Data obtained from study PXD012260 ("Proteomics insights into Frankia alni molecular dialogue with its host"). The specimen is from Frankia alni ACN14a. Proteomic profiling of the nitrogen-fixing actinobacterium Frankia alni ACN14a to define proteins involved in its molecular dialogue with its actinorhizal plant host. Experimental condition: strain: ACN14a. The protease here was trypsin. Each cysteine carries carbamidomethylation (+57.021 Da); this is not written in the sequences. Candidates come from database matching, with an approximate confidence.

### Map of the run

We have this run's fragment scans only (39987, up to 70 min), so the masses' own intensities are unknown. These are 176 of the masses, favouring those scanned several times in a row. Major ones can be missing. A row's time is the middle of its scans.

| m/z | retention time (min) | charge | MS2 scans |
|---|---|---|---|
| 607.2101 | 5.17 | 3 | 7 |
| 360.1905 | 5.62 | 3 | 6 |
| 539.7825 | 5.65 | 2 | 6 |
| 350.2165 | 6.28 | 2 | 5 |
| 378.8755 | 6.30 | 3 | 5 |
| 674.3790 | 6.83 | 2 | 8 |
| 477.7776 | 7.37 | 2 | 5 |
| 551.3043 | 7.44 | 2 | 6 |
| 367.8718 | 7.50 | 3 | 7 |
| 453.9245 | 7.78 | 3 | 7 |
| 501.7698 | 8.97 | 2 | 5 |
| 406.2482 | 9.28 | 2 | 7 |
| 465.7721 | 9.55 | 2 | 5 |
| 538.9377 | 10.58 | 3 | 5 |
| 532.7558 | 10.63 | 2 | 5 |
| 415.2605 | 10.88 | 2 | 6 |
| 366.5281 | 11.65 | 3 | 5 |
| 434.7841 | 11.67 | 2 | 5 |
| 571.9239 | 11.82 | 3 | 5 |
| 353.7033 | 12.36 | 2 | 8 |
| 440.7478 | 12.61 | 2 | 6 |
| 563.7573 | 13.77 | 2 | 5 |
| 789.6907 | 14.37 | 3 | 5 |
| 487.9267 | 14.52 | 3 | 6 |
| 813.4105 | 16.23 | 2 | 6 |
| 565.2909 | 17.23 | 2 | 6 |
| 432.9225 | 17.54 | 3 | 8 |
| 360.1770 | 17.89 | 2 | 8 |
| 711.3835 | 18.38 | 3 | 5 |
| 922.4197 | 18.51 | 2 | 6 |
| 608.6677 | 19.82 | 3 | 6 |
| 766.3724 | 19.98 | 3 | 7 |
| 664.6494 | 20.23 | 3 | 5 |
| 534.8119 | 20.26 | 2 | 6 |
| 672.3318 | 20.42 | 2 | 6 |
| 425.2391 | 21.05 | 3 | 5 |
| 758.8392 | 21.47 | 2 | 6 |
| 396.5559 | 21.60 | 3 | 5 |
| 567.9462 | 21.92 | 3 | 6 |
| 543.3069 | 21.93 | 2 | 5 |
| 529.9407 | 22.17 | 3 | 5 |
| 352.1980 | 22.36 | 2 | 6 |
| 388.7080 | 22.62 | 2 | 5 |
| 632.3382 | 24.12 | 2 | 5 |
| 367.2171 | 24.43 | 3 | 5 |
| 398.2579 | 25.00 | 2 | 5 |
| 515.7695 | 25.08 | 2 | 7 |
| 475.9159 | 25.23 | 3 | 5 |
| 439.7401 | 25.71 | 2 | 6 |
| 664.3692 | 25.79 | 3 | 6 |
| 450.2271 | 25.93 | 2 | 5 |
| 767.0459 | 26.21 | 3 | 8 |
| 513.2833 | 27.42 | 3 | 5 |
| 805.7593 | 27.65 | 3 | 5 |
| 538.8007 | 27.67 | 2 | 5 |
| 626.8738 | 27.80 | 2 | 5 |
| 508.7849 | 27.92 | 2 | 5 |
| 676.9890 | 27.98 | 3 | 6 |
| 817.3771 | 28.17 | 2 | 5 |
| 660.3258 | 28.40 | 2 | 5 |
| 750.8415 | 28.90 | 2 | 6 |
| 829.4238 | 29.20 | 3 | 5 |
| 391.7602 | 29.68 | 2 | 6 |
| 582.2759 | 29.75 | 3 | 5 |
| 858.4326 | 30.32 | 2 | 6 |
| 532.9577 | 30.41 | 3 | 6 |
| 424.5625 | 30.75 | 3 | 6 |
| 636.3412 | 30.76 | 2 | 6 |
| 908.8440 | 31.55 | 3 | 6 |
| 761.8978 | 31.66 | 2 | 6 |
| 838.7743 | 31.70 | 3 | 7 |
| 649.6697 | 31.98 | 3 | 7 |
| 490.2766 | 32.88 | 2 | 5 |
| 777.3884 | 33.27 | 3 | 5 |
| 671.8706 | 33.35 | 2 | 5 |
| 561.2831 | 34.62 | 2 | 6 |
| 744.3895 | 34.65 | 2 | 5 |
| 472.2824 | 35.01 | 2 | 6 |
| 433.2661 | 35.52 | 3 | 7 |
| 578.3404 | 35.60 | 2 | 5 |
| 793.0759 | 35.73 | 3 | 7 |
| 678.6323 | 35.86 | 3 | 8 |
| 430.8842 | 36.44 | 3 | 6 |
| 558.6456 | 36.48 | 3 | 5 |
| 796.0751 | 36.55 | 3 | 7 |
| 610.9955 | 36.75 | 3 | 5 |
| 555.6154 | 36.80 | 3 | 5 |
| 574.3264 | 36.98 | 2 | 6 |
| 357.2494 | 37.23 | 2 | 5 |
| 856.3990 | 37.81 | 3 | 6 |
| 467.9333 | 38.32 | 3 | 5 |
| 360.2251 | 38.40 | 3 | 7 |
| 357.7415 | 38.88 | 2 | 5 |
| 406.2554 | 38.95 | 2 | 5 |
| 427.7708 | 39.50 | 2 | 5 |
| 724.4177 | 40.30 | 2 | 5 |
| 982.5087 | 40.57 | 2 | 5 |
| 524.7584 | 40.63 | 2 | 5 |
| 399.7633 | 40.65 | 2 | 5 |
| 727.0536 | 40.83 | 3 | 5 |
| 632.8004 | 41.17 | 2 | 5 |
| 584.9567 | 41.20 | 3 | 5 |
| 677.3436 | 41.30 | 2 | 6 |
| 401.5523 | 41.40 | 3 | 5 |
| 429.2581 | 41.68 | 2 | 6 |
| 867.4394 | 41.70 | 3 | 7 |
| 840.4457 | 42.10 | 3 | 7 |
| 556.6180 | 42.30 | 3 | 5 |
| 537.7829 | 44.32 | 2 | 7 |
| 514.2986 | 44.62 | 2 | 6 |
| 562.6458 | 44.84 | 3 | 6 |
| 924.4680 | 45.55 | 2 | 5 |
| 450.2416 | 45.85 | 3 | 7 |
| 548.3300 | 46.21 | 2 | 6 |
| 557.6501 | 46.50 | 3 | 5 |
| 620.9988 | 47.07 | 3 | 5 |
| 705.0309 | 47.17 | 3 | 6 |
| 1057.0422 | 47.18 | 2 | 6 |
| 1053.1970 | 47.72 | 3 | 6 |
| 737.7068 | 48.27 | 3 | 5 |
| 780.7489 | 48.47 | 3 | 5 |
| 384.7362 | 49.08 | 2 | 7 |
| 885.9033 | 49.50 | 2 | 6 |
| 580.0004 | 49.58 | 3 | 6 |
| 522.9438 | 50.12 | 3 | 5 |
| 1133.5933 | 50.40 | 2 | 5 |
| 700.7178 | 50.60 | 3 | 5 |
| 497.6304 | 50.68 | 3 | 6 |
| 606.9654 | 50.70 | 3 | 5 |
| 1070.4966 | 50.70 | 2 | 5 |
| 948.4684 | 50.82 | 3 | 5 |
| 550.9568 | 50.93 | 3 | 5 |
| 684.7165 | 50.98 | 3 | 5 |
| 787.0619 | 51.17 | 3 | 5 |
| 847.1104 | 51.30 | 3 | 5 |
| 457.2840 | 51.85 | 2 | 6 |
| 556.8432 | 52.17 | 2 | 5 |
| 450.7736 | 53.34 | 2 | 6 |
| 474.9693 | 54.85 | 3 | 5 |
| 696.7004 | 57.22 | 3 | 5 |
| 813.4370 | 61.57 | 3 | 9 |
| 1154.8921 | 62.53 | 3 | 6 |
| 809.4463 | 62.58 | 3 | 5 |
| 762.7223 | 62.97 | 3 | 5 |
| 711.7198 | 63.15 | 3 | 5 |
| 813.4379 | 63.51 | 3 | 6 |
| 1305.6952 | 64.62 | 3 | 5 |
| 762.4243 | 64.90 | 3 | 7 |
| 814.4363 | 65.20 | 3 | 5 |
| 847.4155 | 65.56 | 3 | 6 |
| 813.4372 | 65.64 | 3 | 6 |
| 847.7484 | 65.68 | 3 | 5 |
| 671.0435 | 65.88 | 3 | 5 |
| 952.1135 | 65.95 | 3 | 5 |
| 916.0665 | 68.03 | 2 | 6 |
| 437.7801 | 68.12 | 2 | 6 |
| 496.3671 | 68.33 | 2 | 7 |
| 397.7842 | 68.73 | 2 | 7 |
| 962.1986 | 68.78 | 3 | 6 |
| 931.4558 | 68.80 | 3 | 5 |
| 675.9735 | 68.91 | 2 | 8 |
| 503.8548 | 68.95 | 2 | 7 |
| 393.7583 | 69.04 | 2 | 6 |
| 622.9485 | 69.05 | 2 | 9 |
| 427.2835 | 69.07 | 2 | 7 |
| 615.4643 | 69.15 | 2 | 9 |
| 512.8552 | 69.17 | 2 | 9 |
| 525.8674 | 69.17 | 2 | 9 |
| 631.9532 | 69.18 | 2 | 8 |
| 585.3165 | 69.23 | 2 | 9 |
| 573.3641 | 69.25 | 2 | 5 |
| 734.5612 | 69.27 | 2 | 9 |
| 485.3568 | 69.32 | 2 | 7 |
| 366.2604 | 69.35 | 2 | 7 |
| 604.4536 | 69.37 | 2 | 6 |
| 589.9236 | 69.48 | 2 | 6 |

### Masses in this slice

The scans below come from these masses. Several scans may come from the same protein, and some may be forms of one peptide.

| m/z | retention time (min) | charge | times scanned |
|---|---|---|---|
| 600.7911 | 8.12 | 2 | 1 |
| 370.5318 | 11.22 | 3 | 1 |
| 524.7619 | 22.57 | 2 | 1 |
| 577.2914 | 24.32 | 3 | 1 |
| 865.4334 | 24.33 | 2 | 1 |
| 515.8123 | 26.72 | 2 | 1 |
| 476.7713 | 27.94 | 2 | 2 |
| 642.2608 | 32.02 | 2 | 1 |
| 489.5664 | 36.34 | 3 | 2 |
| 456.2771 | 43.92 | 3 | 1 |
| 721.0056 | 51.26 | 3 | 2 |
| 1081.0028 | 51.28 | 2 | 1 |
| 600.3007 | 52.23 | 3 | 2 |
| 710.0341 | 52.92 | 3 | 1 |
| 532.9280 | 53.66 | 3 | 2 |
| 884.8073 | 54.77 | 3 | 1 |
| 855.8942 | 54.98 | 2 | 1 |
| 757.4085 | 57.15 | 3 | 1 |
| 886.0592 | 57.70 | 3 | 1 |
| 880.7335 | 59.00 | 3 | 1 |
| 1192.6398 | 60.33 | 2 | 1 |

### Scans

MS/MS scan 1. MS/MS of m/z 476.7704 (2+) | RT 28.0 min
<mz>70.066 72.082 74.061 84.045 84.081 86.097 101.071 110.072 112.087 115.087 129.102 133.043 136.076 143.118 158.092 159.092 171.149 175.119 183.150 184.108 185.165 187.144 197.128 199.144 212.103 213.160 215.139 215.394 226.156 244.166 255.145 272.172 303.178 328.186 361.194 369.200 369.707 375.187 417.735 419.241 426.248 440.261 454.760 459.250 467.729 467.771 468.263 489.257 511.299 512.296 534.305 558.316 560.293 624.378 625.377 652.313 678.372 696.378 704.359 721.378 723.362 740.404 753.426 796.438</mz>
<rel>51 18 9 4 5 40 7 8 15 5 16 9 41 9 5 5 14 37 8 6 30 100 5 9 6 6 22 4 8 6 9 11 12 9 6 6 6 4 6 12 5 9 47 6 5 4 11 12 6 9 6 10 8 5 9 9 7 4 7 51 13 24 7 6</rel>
First choice: TLYRFPR
Confidence in the match: almost certain, 99%
Peak identities:
| m/z | ion |
|---|---|
| 187.144 | a2 |
| 70.066 | P immonium |
| 721.378 | y5-NH3 |
| 136.076 | Y immonium |
| 86.097 | L/I immonium |
| 175.119 | y1 |
| 215.139 | b2 |
| 112.087 | R-NH3 immonium |
| 419.241 | y3 |
| 468.263 | prec-NH3 2+ |
| 272.172 | y2 |
| 558.316 | y4-NH3 |
| 74.061 | a1 |
| 255.145 | y2-NH3 |
| 534.305 | b4 |
| 361.194 | y5-NH3 2+ |
| 417.735 | y6-NH3 2+ |
| 369.707 | y5 2+ |
| 158.092 | y1-NH3 |
| 426.248 | y6 2+ |
| 197.128 | b2-H2O |
| 467.771 | prec-H2O 2+ |
Further peaks fit a co-eluting peptide: VVEIAPAPR/2 at m/z 476.28, with b2 199.144, b3 328.186, y4 440.261, y5 511.299, y7 753.426

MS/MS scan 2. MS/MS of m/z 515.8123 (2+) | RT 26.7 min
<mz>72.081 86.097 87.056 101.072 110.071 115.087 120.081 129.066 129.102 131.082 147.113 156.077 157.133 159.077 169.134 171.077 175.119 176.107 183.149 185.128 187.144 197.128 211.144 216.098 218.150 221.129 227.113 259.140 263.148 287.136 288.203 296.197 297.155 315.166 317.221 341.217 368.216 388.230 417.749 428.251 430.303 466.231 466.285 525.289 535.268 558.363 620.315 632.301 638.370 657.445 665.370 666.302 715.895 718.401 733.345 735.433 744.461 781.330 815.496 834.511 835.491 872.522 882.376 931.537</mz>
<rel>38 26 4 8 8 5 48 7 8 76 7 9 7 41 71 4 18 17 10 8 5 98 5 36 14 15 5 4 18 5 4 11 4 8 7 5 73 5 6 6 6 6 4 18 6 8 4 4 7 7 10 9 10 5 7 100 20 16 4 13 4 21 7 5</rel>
First choice: VPVPIHVNR
Confidence in the match: almost certain, 99%
Peak identities:
| m/z | ion |
|---|---|
| 735.433 | y6 |
| 197.128 | b2 |
| 368.216 | y6 2+ |
| 169.134 | a2 |
| 72.081 | V immonium |
| 86.097 | L/I immonium |
| 263.148 | y4 2+ |
| 525.289 | y4 |
| 175.119 | y1 |
| 296.197 | b3 |
| 183.149 | internal PI-CO |
| 110.071 | H immonium |
| 638.370 | y5 |
| 417.749 | y7 2+ |
| 931.537 | y8 |
| 388.230 | y3 |
| 211.144 | internal PI |
| 718.401 | y6-NH3 |
| 87.056 | N immonium |
Further peaks fit a co-eluting peptide: SAGASVQLVAK/2 at m/z 515.80, with y1 147.113, b2 159.077, b3 216.098, y2 218.150, b4 287.136, y3 317.221, y4 430.303, y5 558.363, y7 744.461, y8 815.496, y9 872.522

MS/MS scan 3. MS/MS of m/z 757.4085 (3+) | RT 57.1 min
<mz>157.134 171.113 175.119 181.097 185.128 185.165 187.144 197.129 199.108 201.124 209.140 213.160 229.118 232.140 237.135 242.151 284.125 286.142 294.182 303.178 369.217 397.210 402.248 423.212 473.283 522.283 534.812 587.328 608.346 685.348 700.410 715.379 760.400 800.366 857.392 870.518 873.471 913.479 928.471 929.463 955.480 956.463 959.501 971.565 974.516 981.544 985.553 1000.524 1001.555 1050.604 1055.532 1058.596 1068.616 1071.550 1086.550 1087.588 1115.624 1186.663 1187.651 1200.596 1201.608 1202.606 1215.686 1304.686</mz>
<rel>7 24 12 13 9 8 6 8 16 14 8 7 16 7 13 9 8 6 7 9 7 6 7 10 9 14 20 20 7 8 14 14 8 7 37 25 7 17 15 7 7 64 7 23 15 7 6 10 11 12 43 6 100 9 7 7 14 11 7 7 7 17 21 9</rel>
First choice: HVWVYDGVVFPTIGLNAVAGR
Confidence in the match: almost certain, 99%
Peak identities:
| m/z | ion |
|---|---|
| 1068.616 | y11 |
| 956.463 | b8 |
| 1055.532 | b9 |
| 857.392 | b7 |
| 870.518 | y9 |
| 171.113 | internal IG |
| 971.565 | y10 |
| 1215.686 | y12 |
| 587.328 | y6 |
| 534.812 | y11 2+ |
| 1202.606 | b10 |
| 199.108 | internal PT |
| 928.471 | a8 |
| 522.283 | b4 |
| 700.410 | y7 |
| 237.135 | b2 |
| 181.097 | internal PT-H2O |
| 175.119 | y1 |
| 1050.604 | y11-H2O |
| 423.212 | b3 |
| 473.283 | y5 |
| 242.151 | internal AVA |
| 303.178 | y3 |
| 209.140 | a2 |
| 685.348 | b5 |
| 402.248 | y4 |
| 800.366 | b6 |
| 608.346 | y12 2+ |
| 232.140 | y2 |

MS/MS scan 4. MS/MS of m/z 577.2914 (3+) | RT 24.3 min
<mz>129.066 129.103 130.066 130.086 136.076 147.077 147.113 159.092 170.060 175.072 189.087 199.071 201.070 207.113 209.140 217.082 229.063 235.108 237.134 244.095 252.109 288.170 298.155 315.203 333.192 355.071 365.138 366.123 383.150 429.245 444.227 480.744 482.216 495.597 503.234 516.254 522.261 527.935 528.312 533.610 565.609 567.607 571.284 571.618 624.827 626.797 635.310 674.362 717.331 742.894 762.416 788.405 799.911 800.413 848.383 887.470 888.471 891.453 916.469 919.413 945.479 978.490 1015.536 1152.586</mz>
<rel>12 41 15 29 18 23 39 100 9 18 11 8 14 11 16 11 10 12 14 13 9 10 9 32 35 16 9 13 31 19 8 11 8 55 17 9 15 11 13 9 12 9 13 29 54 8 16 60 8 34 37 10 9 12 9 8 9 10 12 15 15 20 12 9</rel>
First choice: MNHVFRPTSAQQWK
Confidence in the match: almost certain, 99%
Peak identities:
| m/z | ion |
|---|---|
| 159.092 | W immonium |
| 674.362 | y11 2+ |
| 495.597 | y12 3+ |
| 624.827 | y10 2+ |
| 129.103 | y1-H2O |
| 147.113 | y1 |
| 333.192 | y2 |
| 742.894 | y12 2+ |
| 383.150 | b3 |
| 571.618 | prec-NH3 3+ |
| 130.086 | y1-NH3 |
| 635.310 | b11 2+ |
| 209.140 | internal HV-CO |
| 945.479 | y8 |
| 237.134 | internal HV |
| 366.123 | b3-NH3 |
| 571.284 | b10 2+ |
| 800.413 | y13 2+ iso1 |
| 189.087 | internal TS |
| 229.063 | b2-NH3 |
| 365.138 | b3-H2O |
| 799.911 | y13 2+ |
| 533.610 | y13 3+ |
| 252.109 | internal NH |
| 444.227 | y3-NH3 |
| 482.216 | b4 |
| 626.797 | b11-NH3 2+ |
Further peaks fit a co-eluting peptide: SSSESFVNPAK/2 at m/z 576.78, with b2 175.072, y3 315.203, y4 429.245, y5 528.312, y7 762.416, y8 891.453, y9 978.490

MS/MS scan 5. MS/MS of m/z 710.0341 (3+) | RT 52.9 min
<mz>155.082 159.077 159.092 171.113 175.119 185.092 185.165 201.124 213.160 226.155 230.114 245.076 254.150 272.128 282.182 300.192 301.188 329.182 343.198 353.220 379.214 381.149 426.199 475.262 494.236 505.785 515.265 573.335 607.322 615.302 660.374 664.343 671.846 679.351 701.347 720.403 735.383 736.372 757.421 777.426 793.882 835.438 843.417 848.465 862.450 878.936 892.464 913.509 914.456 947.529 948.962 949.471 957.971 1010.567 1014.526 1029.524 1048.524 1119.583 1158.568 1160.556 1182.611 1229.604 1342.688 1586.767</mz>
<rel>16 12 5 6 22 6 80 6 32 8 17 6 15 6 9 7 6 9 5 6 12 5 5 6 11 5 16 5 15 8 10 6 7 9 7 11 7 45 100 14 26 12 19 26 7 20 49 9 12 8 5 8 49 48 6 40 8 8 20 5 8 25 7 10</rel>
First choice: VLSAAVDELAEHGVGGFSVNR at M+1
Confidence in the match: almost certain, 99%
Peak identities:
| m/z | ion |
|---|---|
| 185.165 | a2 |
| 957.971 | y19 2+ |
| 892.464 | y9 |
| 736.372 | y7 |
| 1029.524 | y10 |
| 213.160 | b2 |
| 793.882 | y15 2+ |
| 1229.604 | y12 |
| 175.119 | y1 |
| 878.936 | y17 2+ |
| 1158.568 | y11 |
| 843.417 | y16 2+ |
| 230.114 | internal SAA |
| 515.265 | y10 2+ |
| 159.077 | internal SA |
| 914.456 | y18 2+ |
| 835.438 | y8 |
| 1586.767 | y15 |
| 282.182 | b3-H2O |
| 329.182 | internal SAAV |
| 679.351 | y6 |
| 949.471 | y19-H2O 2+ iso1 |
| 615.302 | y12 2+ |
| 1342.688 | y13 |
| 300.192 | b3 |
| 671.846 | y13 2+ |
| 171.113 | internal AV |
| 353.220 | b4-H2O |
| 475.262 | y4 |
| 201.124 | internal LS |
| 245.076 | internal DE |
| 343.198 | internal LSAA |
| 948.962 | y19-H2O 2+ |

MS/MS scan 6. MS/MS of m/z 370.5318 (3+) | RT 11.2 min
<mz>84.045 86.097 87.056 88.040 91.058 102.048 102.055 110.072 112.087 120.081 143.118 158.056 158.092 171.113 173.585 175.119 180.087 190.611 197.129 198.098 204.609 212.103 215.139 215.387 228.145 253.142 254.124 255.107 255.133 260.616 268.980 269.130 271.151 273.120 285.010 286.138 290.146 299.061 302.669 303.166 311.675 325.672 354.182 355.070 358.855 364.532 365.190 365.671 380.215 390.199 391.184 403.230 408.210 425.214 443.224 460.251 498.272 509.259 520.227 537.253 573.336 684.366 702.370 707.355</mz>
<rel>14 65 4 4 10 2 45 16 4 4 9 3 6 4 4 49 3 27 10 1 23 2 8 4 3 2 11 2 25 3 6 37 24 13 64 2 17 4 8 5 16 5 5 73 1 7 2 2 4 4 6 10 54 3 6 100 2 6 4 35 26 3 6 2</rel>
First choice: NRHEIGIDR
Confidence in the match: almost certain, 99%
Peak identities:
| m/z | ion |
|---|---|
| 460.251 | y4 |
| 86.097 | L/I immonium |
| 408.210 | b3 |
| 175.119 | y1 |
| 102.055 | E immonium |
| 269.130 | b4 2+ |
| 537.253 | b4 |
| 573.336 | y5 |
| 271.151 | b2 |
| 204.609 | b3 2+ |
| 290.146 | y2 |
| 110.072 | H immonium |
| 84.045 | E-H2O immonium |
| 273.120 | y2-NH3 |
| 254.124 | b2-NH3 |
| 403.230 | y3 |
| 143.118 | internal IG-CO |
| 364.532 | prec-H2O 3+ |
| 509.259 | a4 |
| 443.224 | y4-NH3 |
| 391.184 | b3-NH3 |
| 158.092 | y1-NH3 |
| 354.182 | b6 2+ |
| 325.672 | b5 2+ |
| 112.087 | R-NH3 immonium |
| 171.113 | internal IG |
| 87.056 | a1 |
| 520.227 | b4-NH3 |
| 88.040 | D immonium |
| 380.215 | a3 |
| 390.199 | b3-H2O |
| 260.616 | b4-NH3 2+ |
| 684.366 | y6-H2O |
| 707.355 | b6 |
| 498.272 | y8 2+ |
| 286.138 | internal GID |
| 253.142 | b2-H2O |

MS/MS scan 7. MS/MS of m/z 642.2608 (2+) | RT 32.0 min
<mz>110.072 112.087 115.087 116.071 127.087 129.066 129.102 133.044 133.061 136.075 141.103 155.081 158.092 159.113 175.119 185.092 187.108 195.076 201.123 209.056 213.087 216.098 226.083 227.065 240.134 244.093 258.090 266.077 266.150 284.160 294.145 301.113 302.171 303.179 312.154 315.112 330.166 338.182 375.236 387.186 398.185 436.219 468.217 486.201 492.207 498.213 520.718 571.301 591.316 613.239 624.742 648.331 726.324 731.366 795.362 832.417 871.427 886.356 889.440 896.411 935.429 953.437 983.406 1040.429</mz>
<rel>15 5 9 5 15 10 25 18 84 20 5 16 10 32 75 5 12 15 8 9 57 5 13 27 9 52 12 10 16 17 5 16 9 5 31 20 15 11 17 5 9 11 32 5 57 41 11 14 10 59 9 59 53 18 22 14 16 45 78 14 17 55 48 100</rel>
First choice: DQGPCLDCYR
Confidence in the match: almost certain, 99%
Peak identities:
| m/z | ion |
|---|---|
| 1040.429 | y8 |
| 175.119 | y1 |
| 613.239 | y4 |
| 492.207 | y7 2+ |
| 726.324 | y5 |
| 244.093 | b2 |
| 983.406 | y7 |
| 886.356 | y6 |
| 498.213 | y3 |
| 227.065 | b2-NH3 |
| 136.075 | Y immonium |
| 315.112 | internal GPC |
| 133.044 | C(cam) immonium |
| 301.113 | b3 |
| 155.081 | internal GP |
| 127.087 | internal GP-CO |
| 226.083 | b2-H2O |
| 258.090 | internal PC |
| 338.182 | y2 |
| 520.718 | y8 2+ |
| 158.092 | y1-NH3 |
| 216.098 | a2 |
| 486.201 | internal PCLD |
| 112.087 | R-NH3 immonium |

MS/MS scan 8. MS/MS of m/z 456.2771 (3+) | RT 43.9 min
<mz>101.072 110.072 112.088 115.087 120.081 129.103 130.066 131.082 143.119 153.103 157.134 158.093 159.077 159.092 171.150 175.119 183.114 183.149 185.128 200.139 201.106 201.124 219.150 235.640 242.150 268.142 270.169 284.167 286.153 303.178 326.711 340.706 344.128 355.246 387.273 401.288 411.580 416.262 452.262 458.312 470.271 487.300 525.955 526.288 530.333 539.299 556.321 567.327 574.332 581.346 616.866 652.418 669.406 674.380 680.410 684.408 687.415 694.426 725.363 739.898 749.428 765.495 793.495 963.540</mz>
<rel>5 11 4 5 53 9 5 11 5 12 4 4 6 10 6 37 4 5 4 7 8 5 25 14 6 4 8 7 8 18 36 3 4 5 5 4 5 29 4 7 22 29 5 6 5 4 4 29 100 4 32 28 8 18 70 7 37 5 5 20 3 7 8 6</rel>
First choice: VVRDPLLSALQR
Confidence in the match: almost certain, 99%
Peak identities:
| m/z | ion |
|---|---|
| 574.332 | y5 |
| 680.410 | b6 |
| 175.119 | y1 |
| 687.415 | y6 |
| 487.300 | y4 |
| 416.262 | y3 |
| 567.327 | b5 |
| 652.418 | a6 |
| 470.271 | b4 |
| 303.178 | y2 |
| 235.640 | b4 2+ |
| 131.082 | internal SA-CO |
| 669.406 | y6-H2O |
| 793.495 | b7 |
| 286.153 | y2-NH3 |
| 284.167 | b5 2+ |
| 765.495 | a7 |
| 159.077 | internal SA |
| 242.150 | internal LQ |
| 171.150 | a2 |
| 101.072 | Q immonium |
| 355.246 | b3 |
| 201.124 | internal LS |
| 112.088 | R-NH3 immonium |
| 452.262 | b4-H2O |
| 556.321 | y5-H2O |
| 158.093 | y1-NH3 |
| 183.114 | internal LS-H2O |
| 157.134 | internal AL-CO |
| 185.128 | internal AL |
| 340.706 | b6 2+ |

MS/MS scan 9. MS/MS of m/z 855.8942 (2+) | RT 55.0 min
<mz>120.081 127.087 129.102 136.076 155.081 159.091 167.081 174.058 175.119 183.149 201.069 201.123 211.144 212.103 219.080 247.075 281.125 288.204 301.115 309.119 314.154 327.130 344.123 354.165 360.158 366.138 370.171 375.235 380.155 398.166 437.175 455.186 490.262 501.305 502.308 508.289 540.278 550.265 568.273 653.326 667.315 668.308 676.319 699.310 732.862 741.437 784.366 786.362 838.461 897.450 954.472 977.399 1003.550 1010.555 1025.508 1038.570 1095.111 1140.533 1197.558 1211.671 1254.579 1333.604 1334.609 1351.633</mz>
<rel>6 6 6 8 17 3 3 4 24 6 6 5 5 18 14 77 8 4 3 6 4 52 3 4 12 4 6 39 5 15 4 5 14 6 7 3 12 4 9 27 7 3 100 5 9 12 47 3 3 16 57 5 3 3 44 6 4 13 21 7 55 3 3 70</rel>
First choice: MDLPGGDAGLMYDSLR
Confidence in the match: almost certain, 99%
Peak identities:
| m/z | ion |
|---|---|
| 676.319 | y13 2+ |
| 247.075 | b2 |
| 1351.633 | y13 |
| 954.472 | y8 |
| 1254.579 | y12 |
| 327.130 | internal PGGD |
| 784.366 | y6 |
| 1025.508 | y9 |
| 375.235 | y3 |
| 653.326 | y5 |
| 175.119 | y1 |
| 1197.558 | y11 |
| 212.103 | internal PGG |
| 155.081 | internal PG |
| 897.450 | y7 |
| 398.166 | internal PGGDA |
| 219.080 | a2 |
| 490.262 | y4 |
| 1140.533 | y10 |
| 360.158 | b3 |
| 732.862 | y14 2+ |
| 136.076 | Y immonium |
| 667.315 | y13-H2O 2+ |
| 183.149 | internal LP-CO |
| 127.087 | internal PG-CO |
| 455.186 | internal PGGDAG |
| 201.123 | internal SL |
| 211.144 | internal LP |
| 288.204 | y2 |
| 1334.609 | y13-NH3 |
| 301.115 | internal GGDA |

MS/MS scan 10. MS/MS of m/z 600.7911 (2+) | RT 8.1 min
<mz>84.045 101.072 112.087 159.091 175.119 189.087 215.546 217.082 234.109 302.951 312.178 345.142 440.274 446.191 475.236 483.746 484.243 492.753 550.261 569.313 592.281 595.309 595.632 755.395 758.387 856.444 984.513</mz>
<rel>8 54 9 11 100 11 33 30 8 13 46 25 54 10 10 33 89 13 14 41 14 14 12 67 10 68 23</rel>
First choice: TDQTWEKHR
Confidence in the match: almost certain, 99%
Peak identities:
| m/z | ion |
|---|---|
| 175.119 | y1 |
| 484.243 | y7-NH3 2+ |
| 856.444 | y6 |
| 755.395 | y5 |
| 101.072 | Q immonium |
| 440.274 | y3 |
| 312.178 | y2 |
| 569.313 | y4 |
| 483.746 | y7-H2O 2+ |
| 217.082 | b2 |
| 345.142 | b3 |
| 984.513 | y7 |
| 592.281 | prec-NH3 2+ |
| 550.261 | y8 2+ |
| 492.753 | y7 2+ |
| 189.087 | a2 |
| 159.091 | W immonium |
| 446.191 | b4 |
| 112.087 | R-NH3 immonium |
| 84.045 | E-H2O immonium |

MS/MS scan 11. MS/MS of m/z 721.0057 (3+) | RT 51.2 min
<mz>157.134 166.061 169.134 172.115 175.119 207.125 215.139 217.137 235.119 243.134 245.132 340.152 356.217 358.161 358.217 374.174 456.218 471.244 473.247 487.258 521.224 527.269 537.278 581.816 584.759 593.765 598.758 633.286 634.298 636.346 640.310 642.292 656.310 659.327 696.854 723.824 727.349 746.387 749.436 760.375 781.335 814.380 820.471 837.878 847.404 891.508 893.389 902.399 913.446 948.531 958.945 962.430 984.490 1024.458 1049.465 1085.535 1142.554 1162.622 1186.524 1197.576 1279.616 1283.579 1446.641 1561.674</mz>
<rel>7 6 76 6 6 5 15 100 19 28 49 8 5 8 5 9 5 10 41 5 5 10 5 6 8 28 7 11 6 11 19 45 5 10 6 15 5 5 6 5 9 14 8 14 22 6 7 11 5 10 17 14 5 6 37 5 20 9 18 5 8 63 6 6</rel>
First choice: IMLEIDYPHSDSTWPNSR
Confidence in the match: almost certain, 99%
Peak identities:
| m/z | ion |
|---|---|
| 217.137 | a2 |
| 1283.579 | y11 |
| 245.132 | b2 |
| 642.292 | y11 2+ |
| 473.247 | y4 |
| 1049.465 | y9 |
| 243.134 | internal LE |
| 593.765 | y10 2+ |
| 847.404 | y7 |
| 235.119 | internal PH |
| 1186.524 | y10 |
| 958.945 | y16 2+ |
| 723.824 | y12 2+ |
| 215.139 | internal LE-CO |
| 962.430 | y8 |
| 837.878 | y14 2+ |
| 902.399 | y15 2+ |
| 633.286 | y11-H2O 2+ |
| 659.327 | y5 |
| 471.244 | internal LEID |
| 781.335 | y13 2+ |
| 374.174 | internal MLE |
| 584.759 | y10-H2O 2+ |
| 358.161 | internal EID |
| 340.152 | internal EID-H2O |
| 893.389 | y15-H2O 2+ |
| 175.119 | y1 |
| 1446.641 | y12 |
| 1561.674 | y13 |
| 1024.458 | y17 2+ |
| 358.217 | b3 |
| 760.375 | y6 |
| 521.224 | internal EIDY |
| 456.218 | y4-NH3 |
| 207.125 | internal PH-CO |
| 487.258 | b4 |
| 356.217 | internal LEI |

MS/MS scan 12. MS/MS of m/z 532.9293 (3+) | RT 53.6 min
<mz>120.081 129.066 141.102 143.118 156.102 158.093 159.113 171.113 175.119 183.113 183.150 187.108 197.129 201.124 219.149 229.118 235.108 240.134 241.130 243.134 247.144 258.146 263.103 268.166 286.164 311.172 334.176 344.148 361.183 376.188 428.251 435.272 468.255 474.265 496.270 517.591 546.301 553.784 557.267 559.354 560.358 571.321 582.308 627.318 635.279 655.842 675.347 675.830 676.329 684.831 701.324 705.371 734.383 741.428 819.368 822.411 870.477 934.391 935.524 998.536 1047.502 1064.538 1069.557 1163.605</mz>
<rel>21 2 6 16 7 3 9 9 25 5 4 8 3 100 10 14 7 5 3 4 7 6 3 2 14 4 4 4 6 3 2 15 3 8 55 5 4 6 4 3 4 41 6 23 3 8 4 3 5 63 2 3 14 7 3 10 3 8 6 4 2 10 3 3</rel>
First choice: DIDFDTRPSDLFR
Confidence in the match: almost certain, 99%
Peak identities:
| m/z | ion |
|---|---|
| 201.124 | a2 |
| 684.831 | y11 2+ |
| 496.270 | y8 2+ |
| 175.119 | y1 |
| 627.318 | y10 2+ |
| 120.081 | F immonium |
| 435.272 | y3 |
| 229.118 | b2 |
| 734.383 | y6 |
| 235.108 | internal DF-CO |
| 553.784 | y9 2+ |
| 344.148 | b3 |
| 376.188 | internal IDF |
| 158.093 | y1-NH3 |
| 263.103 | internal DF |
| 675.830 | y11-H2O 2+ |
Further peaks fit a co-eluting peptide: VSVFVELFEKNER/3 at m/z 532.62, with b2 187.108, y4 546.301, y5 675.347, y6 822.411, y8 1064.538, y9 1163.605

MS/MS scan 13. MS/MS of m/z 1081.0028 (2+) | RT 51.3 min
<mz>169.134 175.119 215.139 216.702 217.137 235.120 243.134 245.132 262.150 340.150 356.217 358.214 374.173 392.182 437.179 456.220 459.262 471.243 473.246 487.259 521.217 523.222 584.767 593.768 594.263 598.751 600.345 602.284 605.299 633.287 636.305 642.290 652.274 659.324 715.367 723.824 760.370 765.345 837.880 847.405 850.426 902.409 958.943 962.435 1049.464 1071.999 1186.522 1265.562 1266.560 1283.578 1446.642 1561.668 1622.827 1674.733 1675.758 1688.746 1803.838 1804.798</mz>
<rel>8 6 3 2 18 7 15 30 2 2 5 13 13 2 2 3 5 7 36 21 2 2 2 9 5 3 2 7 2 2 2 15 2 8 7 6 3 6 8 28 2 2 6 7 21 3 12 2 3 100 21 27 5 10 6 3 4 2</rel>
The same neutral mass as scan 11, at another charge and at about the same time. Recurring here: that scan's y11, y11 2+, y12, y12 2+, y13, y14 2+, y15 2+ and y16 2+.
First choice: IMLEIDYPHSDSTWPNSR
Confidence in the match: almost certain, 99%
Peak identities:
| m/z | ion |
|---|---|
| 1283.578 | y11 |
| 473.246 | y4 |
| 245.132 | b2 |
| 847.405 | y7 |
| 1561.668 | y13 |
| 487.259 | b4 |
| 1446.642 | y12 |
| 1049.464 | y9 |
| 217.137 | a2 |
| 642.290 | y11 2+ |
| 243.134 | internal LE |
| 374.173 | internal MLE |
| 358.214 | b3 |
| 1186.522 | y10 |
| 1674.733 | y14 |
| 593.768 | y10 2+ |
| 659.324 | y5 |
| 837.880 | y14 2+ |
| 962.435 | y8 |
| 715.367 | b6 |
| 235.120 | internal PH |
| 471.243 | internal LEID |
| 723.824 | y12 2+ |
| 958.943 | y16 2+ |
| 175.119 | y1 |
| 356.217 | internal LEI |
| 459.262 | a4 |
| 215.139 | internal LE-CO |
| 1688.746 | b14 |
| 456.220 | y4-NH3 |
| 1266.560 | y11-NH3 |
| 1071.999 | prec-H2O 2+ |
| 760.370 | y6 |
| 1265.562 | y11-H2O |
| 392.182 | internal IDY |
| 902.409 | y15 2+ |
| 437.179 | internal PHSD |
| 262.150 | y2 |
| 633.287 | y11-H2O 2+ |
| 584.767 | y10-H2O 2+ |
| 600.345 | b5 |

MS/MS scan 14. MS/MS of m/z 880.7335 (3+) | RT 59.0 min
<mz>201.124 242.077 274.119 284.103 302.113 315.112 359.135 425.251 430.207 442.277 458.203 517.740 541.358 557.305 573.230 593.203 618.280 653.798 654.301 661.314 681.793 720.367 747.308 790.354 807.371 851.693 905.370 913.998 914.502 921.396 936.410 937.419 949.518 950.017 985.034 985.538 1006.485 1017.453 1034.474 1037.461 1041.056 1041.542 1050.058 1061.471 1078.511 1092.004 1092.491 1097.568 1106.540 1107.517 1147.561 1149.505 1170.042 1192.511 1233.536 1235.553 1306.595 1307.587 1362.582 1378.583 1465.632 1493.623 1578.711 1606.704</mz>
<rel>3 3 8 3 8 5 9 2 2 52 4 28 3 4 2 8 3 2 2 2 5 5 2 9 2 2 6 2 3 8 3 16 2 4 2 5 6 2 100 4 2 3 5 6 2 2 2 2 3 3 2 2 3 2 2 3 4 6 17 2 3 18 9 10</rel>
First choice: DWGVDPMRFEEMIPGCYDPVAR
Confidence in the match: highly likely, 90%
Peak identities:
| m/z | ion |
|---|---|
| 1034.474 | y9 |
| 442.277 | y4 |
| 517.740 | y9 2+ |
| 1493.623 | b12 |
| 1362.582 | b11 |
| 937.419 | y8 |
| 1606.704 | b13 |
| 1578.711 | a13 |
| 359.135 | b3 |
| 790.354 | internal PMRFEE |
| 274.119 | a2 |
| 593.203 | internal PGCYD |
| 302.113 | b2 |
| 720.367 | y6 |
| 681.793 | b11 2+ |
| 315.112 | internal PGC |
| 557.305 | y5 |
| 458.203 | b4 |
| 1465.632 | a12 |
| 284.103 | b2-H2O |
| 1170.042 | y20 2+ |
| 1233.536 | b10 |
| 661.314 | internal PMRFE |
| 1147.561 | y10 |
| 430.207 | a4 |
| 573.230 | b5 |
| 425.251 | y4-NH3 |
| 1017.453 | y9-NH3 |
| 747.308 | b12 2+ |

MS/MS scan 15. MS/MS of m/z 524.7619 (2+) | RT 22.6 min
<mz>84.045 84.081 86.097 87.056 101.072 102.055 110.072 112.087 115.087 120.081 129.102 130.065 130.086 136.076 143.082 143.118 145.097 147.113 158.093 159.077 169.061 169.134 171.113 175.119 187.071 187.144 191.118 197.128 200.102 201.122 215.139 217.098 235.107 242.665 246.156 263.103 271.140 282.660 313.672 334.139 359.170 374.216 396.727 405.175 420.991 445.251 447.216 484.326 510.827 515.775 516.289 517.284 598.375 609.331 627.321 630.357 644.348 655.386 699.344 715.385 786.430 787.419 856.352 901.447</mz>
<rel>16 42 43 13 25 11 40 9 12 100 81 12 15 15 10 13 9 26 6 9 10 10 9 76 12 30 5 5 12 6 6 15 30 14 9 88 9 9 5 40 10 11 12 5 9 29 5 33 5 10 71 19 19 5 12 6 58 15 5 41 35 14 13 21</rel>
First choice: FDAAQAAQAR
Confidence in the match: almost certain, 99%
Peak identities:
| m/z | ion |
|---|---|
| 120.081 | F immonium |
| 263.103 | b2 |
| 175.119 | y1 |
| 516.289 | y5 |
| 644.348 | y6 |
| 715.385 | y7 |
| 334.139 | b3 |
| 786.430 | y8 |
| 235.107 | a2 |
| 445.251 | y4 |
| 101.072 | Q immonium |
| 901.447 | y9 |
| 84.045 | Q-NH3 immonium |
| 187.071 | internal DA |
| 200.102 | internal AQ |
| 115.087 | internal AA-CO |
| 627.321 | y6-NH3 |
| 374.216 | y3 |
| 143.082 | internal AA |
| 159.077 | internal DA-CO |
| 246.156 | y2 |
| 271.140 | internal AAQ |
| 112.087 | R-NH3 immonium |
| 158.093 | y1-NH3 |
| 405.175 | b4 |

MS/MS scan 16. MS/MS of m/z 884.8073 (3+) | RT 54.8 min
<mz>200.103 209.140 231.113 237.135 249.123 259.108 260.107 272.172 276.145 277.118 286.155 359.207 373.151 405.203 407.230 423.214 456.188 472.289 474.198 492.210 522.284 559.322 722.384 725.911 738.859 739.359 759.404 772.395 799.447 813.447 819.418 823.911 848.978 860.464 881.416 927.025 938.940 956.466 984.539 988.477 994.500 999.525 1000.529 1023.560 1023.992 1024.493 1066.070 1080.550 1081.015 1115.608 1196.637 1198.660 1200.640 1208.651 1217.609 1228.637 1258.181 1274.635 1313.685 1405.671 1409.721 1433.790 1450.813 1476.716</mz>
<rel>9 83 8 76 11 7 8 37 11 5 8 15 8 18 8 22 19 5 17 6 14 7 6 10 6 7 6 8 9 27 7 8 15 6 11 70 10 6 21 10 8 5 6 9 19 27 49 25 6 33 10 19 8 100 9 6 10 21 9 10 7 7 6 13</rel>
Compared with scan 3, the neutral mass is about 382.20 Da heavier. Recurring here: scan 3's b2, b3, b4 and b8. Moved by the same mass, divided by the ion's charge: scan 3's y11 to 1450.813 (y14 here), y11 2+ to 725.911 (y14 2+ here), y12 2+ to 799.447 (y15 2+ here).
First choice: HVWVYDGVVFPTIGLNAVAGREPR
Confidence in the match: highly likely, 90%
Peak identities:
| m/z | ion |
|---|---|
| 1208.651 | y22 2+ |
| 209.140 | a2 |
| 237.135 | b2 |
| 927.025 | y18 2+ |
| 1066.070 | y20 2+ |
| 272.172 | y2 |
| 1115.608 | y21 2+ |
| 423.214 | b3 |
| 405.203 | b3-H2O |
| 848.978 | y16 2+ |
| 522.284 | b4 |
| 1258.181 | y23 2+ |
| 725.911 | y14 2+ |
| 799.447 | y15 2+ |
| 286.155 | internal VW |
| 1433.790 | y14-NH3 |
| 1450.813 | y14 |
| 956.466 | b8 |

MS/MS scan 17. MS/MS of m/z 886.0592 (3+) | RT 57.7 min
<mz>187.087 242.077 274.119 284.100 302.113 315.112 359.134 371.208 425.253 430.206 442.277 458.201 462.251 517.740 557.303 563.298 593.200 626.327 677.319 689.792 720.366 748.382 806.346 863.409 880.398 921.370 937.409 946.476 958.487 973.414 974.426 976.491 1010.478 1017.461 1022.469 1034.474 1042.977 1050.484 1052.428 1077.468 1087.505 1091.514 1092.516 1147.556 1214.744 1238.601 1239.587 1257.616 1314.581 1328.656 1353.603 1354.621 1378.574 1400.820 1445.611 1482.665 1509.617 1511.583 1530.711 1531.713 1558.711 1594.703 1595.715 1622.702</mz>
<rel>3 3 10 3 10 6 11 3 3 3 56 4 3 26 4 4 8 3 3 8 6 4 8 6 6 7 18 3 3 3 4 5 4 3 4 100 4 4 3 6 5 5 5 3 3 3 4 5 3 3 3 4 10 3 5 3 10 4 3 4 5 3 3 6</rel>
Against scan 14, this peptide measures about 15.98 Da heavier. Recurring here: that scan's b4, y4, y5, y6, y8, y9, y9 2+ and y10. Moved by the same mass, divided by the ion's charge: scan 14's b11 to 1378.574, b11 2+ to 689.792, b12 to 1509.617, b13 to 1622.702.
First choice: DWGVDPM(ox)RFEEMIPGCYDPVAR
Confidence in the match: almost certain, 99%
Peak identities:
| m/z | ion |
|---|---|
| 1034.474 | y9 |
| 442.277 | y4 |
| 517.740 | y9 2+ |
| 937.409 | y8 |
| 359.134 | b3 |
| 1509.617 | b12 |
| 1378.574 | b11 |
| 274.119 | a2 |
| 302.113 | b2 |
| 806.346 | internal PM(ox)RFEE |
| 593.200 | internal PGCYD |
| 689.792 | b11 2+ |
| 720.366 | y6 |
| 1622.702 | b13 |
| 315.112 | internal PGC |
| 880.398 | y7 |
| 1445.611 | b12-CH4SO |
| 557.303 | y5 |
| 458.201 | b4 |
| 1147.556 | y10 |
| 284.100 | b2-H2O |
| 1595.715 | a13 iso1 |
| 973.414 | b8 |
| 425.253 | y4-NH3 |
| 1594.703 | a13 |
| 1314.581 | b11-CH4SO |
| 430.206 | a4 |

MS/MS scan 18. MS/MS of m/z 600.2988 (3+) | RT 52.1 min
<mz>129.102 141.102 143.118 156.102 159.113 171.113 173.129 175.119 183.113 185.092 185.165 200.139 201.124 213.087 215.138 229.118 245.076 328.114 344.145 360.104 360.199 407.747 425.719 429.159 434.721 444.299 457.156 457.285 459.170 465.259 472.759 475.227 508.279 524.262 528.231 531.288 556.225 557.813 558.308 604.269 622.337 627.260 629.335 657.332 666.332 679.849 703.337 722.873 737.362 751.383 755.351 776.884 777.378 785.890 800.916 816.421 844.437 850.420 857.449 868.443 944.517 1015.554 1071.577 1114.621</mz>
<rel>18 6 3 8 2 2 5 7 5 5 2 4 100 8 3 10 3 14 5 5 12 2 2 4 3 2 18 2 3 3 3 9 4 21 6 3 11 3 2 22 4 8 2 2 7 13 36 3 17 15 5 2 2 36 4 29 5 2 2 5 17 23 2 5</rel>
First choice: DIPDDEVAKIVEDNAR
Confidence in the match: almost certain, 99%
Peak identities:
| m/z | ion |
|---|---|
| 201.124 | a2 |
| 703.337 | y6 |
| 785.890 | y14 2+ |
| 816.421 | y7 |
| 1015.554 | y9 |
| 604.269 | y5 |
| 524.262 | y14 3+ |
| 457.156 | internal PDDE |
| 737.362 | y13 2+ |
| 944.517 | y8 |
| 328.114 | internal PDD |
| 679.849 | y12 2+ |
| 360.199 | y3 |
| 556.225 | b5 |
| 229.118 | b2 |
| 475.227 | y4 |
| 213.087 | internal PD |
| 627.260 | internal PDDEVA |
| 175.119 | y1 |
| 528.231 | a5 |
| 185.092 | internal PD-CO |
| 360.104 | internal DDE |
| 1114.621 | y10 |
| 344.145 | internal DEV |
| 622.337 | y11 2+ |
| 508.279 | y9 2+ |
| 200.139 | internal AK |
| 459.170 | internal DDEV |
| 245.076 | internal DE |
| 472.759 | y8 2+ |
| 557.813 | y10 2+ |
| 776.884 | y14-H2O 2+ |
Further peaks fit a co-eluting peptide: VADWASVTLDLGDGPKR/3 at m/z 600.65, with b2 171.113, y4 457.285, y6 629.335, y8 857.449, y10 1071.577

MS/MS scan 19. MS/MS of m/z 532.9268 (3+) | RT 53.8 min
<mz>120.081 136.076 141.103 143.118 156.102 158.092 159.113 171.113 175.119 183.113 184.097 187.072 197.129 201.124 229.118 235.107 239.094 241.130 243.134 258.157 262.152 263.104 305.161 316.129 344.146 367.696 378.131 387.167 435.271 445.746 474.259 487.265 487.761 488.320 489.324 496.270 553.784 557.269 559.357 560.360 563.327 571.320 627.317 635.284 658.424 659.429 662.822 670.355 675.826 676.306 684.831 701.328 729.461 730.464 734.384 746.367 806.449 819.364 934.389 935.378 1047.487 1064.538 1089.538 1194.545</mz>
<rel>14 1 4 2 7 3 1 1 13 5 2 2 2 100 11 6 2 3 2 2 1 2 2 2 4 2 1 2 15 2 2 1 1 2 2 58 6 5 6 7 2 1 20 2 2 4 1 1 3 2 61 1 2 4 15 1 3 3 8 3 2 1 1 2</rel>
The same precursor as scan 12 and at about the same time. The peaks in common include scan 12's b3, y1, y3, y6, y8 2+, y9 2+, y10 2+ and y11 2+.
First choice: DIDFDTRPSDLFR
Confidence in the match: almost certain, 99%
Peak identities:
| m/z | ion |
|---|---|
| 201.124 | a2 |
| 684.831 | y11 2+ |
| 496.270 | y8 2+ |
| 627.317 | y10 2+ |
| 435.271 | y3 |
| 734.384 | y6 |
| 120.081 | F immonium |
| 175.119 | y1 |
| 229.118 | b2 |
| 235.107 | internal DF-CO |
| 553.784 | y9 2+ |
| 344.146 | b3 |
| 675.826 | y11-H2O 2+ |
| 158.092 | y1-NH3 |
| 263.104 | internal DF |
| 305.161 | y2-NH3 |
| 445.746 | y7 2+ |
| 367.696 | y6 2+ |
| 258.157 | internal TR |
| 378.131 | internal DFD |
| 487.761 | y8-NH3 2+ |
| 487.265 | y8-H2O 2+ |
| 1089.538 | y9-NH3 |

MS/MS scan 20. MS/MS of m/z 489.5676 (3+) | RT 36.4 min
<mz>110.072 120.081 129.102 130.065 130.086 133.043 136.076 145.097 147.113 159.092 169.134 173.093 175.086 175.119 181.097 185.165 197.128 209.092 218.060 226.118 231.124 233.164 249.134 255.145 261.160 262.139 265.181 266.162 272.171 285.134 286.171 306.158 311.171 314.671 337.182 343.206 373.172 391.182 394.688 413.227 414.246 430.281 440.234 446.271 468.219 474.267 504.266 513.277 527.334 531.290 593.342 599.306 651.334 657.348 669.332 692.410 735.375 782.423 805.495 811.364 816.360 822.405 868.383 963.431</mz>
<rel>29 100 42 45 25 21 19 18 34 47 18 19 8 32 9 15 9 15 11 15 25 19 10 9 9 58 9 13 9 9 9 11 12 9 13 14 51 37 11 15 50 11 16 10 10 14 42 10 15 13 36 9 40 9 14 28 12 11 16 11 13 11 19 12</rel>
First choice: KHFWGCFIEDK
Confidence in the match: almost certain, 99%
Peak identities:
| m/z | ion |
|---|---|
| 120.081 | F immonium |
| 262.139 | y2 |
| 373.172 | y3-H2O |
| 159.092 | W immonium |
| 504.266 | y4 |
| 129.102 | y1-H2O |
| 651.334 | y5 |
| 391.182 | y3 |
| 147.113 | y1 |
| 110.072 | H immonium |
| 130.086 | y1-NH3 |
| 133.043 | C(cam) immonium |
| 233.164 | internal FI-CO |
| 868.383 | y7 |
| 413.227 | b3 |
| 816.360 | b6 |
| 266.162 | b2 |
| 963.431 | b7 |
| 811.364 | y6 |
| 218.060 | internal GC |
| 249.134 | b2-NH3 |
| 599.306 | b4 |
| 261.160 | internal FI |
| 285.134 | internal HF |

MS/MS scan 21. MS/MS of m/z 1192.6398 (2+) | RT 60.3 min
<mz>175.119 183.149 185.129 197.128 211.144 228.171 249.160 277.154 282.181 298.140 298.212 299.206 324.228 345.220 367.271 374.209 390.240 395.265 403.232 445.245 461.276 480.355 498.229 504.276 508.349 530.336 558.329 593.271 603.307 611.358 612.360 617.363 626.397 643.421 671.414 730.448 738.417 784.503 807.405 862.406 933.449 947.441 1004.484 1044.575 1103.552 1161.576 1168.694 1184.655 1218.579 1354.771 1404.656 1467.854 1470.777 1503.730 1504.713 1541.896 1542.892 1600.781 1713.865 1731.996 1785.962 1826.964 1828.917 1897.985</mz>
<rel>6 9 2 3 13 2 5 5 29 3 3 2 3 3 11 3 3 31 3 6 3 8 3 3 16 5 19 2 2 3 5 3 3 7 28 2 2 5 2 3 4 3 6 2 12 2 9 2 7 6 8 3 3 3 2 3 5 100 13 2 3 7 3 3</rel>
First choice: YIPLALLPVWDVAACVAEVER
Confidence in the match: almost certain, 99%
Peak identities:
| m/z | ion |
|---|---|
| 1600.781 | y14 |
| 395.265 | internal IPLA |
| 282.181 | internal PLA |
| 671.414 | b6 |
| 558.329 | b5 |
| 508.349 | internal PLALL |
| 211.144 | internal IP |
| 1713.865 | y15 |
| 1103.552 | y10 |
| 183.149 | internal IP-CO |
| 1404.656 | y12 |
| 1218.579 | y11 |
| 1826.964 | y16 |
| 643.421 | a6 |
| 175.119 | y1 |
| 1004.484 | y9 |
| 249.160 | a2 |
| 530.336 | a5 |
| 277.154 | b2 |
| 784.503 | b7 |
| 933.449 | y8 |
| 862.406 | y7 |
| 1503.730 | y13 |
| 374.209 | b3 |
| 298.212 | internal LAL |
| 1897.985 | y17 |
| 403.232 | y3 |
| 197.128 | internal PV |
| 324.228 | internal IPL |
| 603.307 | y5 |
| 185.129 | internal LA |

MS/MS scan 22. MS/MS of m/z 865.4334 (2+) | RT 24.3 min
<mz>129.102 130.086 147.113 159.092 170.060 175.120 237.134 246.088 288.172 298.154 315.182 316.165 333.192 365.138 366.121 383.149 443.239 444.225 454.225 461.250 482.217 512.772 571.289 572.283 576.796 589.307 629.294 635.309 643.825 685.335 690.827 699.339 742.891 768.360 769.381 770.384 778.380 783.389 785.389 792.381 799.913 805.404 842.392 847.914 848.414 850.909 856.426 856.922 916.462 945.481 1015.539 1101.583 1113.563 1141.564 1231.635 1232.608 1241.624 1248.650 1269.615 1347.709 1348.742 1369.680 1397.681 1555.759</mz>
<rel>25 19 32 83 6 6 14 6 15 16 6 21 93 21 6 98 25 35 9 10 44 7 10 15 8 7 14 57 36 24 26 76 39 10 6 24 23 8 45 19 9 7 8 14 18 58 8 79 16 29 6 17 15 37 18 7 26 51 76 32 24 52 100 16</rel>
Same neutral mass as scan 4, at another charge and at about the same time. The peaks in common include that scan's b4, b10 2+, b11 2+, y1, y2, y8, y12 2+ and y13 2+.
First choice: MNHVFRPTSAQQWK
Confidence in the match: almost certain, 99%
Peak identities:
| m/z | ion |
|---|---|
| 1397.681 | b12 |
| 383.149 | b3 |
| 333.192 | y2 |
| 159.092 | W immonium |
| 856.922 | prec-NH3 2+ |
| 699.339 | b12 2+ |
| 1269.615 | b11 |
| 635.309 | b11 2+ |
| 1369.680 | a12 |
| 1248.650 | y10 |
| 785.389 | b6 |
| 482.217 | b4 |
| 742.891 | y12 2+ |
| 1141.564 | b10 |
| 444.225 | y3-NH3 |
| 1347.709 | y11 |
| 147.113 | y1 |
| 945.481 | y8 |
| 690.827 | b12-NH3 2+ |
| 1241.624 | a11 |
| 129.102 | y1-H2O |
| 443.239 | y3-H2O |
| 316.165 | y2-NH3 |
| 365.138 | b3-H2O |
| 130.086 | y1-NH3 |
| 792.381 | b13 2+ |
| 848.414 | y7 |
| 1231.635 | y10-NH3 |
| 1101.583 | y9 |
| 572.283 | y4-NH3 |
| 1113.563 | a10 |
| 629.294 | b5 |
| 237.134 | internal HV |
| 571.289 | b10 2+ |
| 768.360 | b6-NH3 |
| 461.250 | y3 |
| 454.225 | a4 |
| 799.913 | y13 2+ |
| 783.389 | b13-H2O 2+ |
| 856.426 | prec-H2O 2+ |
| 589.307 | y4 |
| 246.088 | b2 |
| 366.121 | b3-NH3 |
| 315.182 | y2-H2O |

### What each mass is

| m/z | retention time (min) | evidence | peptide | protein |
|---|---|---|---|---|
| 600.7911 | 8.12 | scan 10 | TDQTWEKHR | Amidohydrolase-related domain-containing protein (Q0RL30) |
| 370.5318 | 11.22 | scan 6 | NRHEIGIDR | Amidohydrolase-related domain-containing protein (Q0RL30) |
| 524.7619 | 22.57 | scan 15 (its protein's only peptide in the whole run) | FDAAQAAQAR | Uncharacterized protein (Q0RQN1) (rests on one peptide) |
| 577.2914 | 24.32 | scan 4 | MNHVFRPTSAQQWK | Metallo-beta-lactamase domain-containing protein (Q0RPB6) |
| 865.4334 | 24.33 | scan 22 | MNHVFRPTSAQQWK | Metallo-beta-lactamase domain-containing protein (Q0RPB6) |
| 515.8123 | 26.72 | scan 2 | VPVPIHVNR | Metallo-beta-lactamase domain-containing protein (Q0RPB6) |
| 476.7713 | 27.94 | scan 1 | TLYRFPR | Amidohydrolase-related domain-containing protein (Q0RL30) |
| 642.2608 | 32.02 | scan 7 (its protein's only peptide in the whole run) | DQGPCLDCYR | ANTAR domain-containing protein (Q0RIY6) (rests on one peptide) |
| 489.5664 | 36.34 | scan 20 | KHFWGCFIEDK | Amidohydrolase-related domain-containing protein (Q0RL30) |
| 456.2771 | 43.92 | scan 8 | VVRDPLLSALQR | Sulfotransferase (Q0RJ67) |
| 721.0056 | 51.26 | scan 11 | IMLEIDYPHSDSTWPNSR | Amidohydrolase-related domain-containing protein (Q0RL30) |
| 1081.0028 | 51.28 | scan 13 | IMLEIDYPHSDSTWPNSR | Amidohydrolase-related domain-containing protein (Q0RL30) |
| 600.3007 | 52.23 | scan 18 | DIPDDEVAKIVEDNAR | Amidohydrolase-related domain-containing protein (Q0RL30) |
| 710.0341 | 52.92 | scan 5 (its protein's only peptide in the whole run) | VLSAAVDELAEHGVGGFSVNR at M+1 | Transcriptional regulator (HTH-type) (Q0RUM9) (rests on one peptide) |
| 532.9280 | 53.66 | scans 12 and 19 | DIDFDTRPSDLFR | Amidohydrolase-related domain-containing protein (Q0RL30) |
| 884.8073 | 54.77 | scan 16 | HVWVYDGVVFPTIGLNAVAGREPR | Amidohydrolase-related domain-containing protein (Q0RL30) |
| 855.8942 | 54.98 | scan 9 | MDLPGGDAGLMYDSLR | Metallo-beta-lactamase domain-containing protein (Q0RPB6) |
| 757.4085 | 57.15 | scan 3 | HVWVYDGVVFPTIGLNAVAGR | Amidohydrolase-related domain-containing protein (Q0RL30) |
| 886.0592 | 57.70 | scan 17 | DWGVDPM(ox)RFEEMIPGCYDPVAR | Amidohydrolase-related domain-containing protein (Q0RL30) |
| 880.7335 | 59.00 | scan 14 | DWGVDPMRFEEMIPGCYDPVAR | Amidohydrolase-related domain-containing protein (Q0RL30) |
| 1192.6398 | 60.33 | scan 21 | YIPLALLPVWDVAACVAEVER | Amidohydrolase-related domain-containing protein (Q0RL30) |

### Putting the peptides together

- Scans 1, 3, 6, 10, 11, 12, 13, 14, 16, 17, 18, 19, 20 and 21: 11 peptides of Amidohydrolase-related domain-containing protein (FRAAL3131, Q0RL30). These scans cover residues 29-74, 132-152, 275-283, 288-311, 316-342 and 351-373 of its 374 residues.
- Scans 2, 4, 9 and 22: 3 peptides of Metallo-beta-lactamase domain-containing protein (FRAAL1967, Q0RPB6). These scans cover residues 96-104, 172-187 and 218-231 of its 237 residues.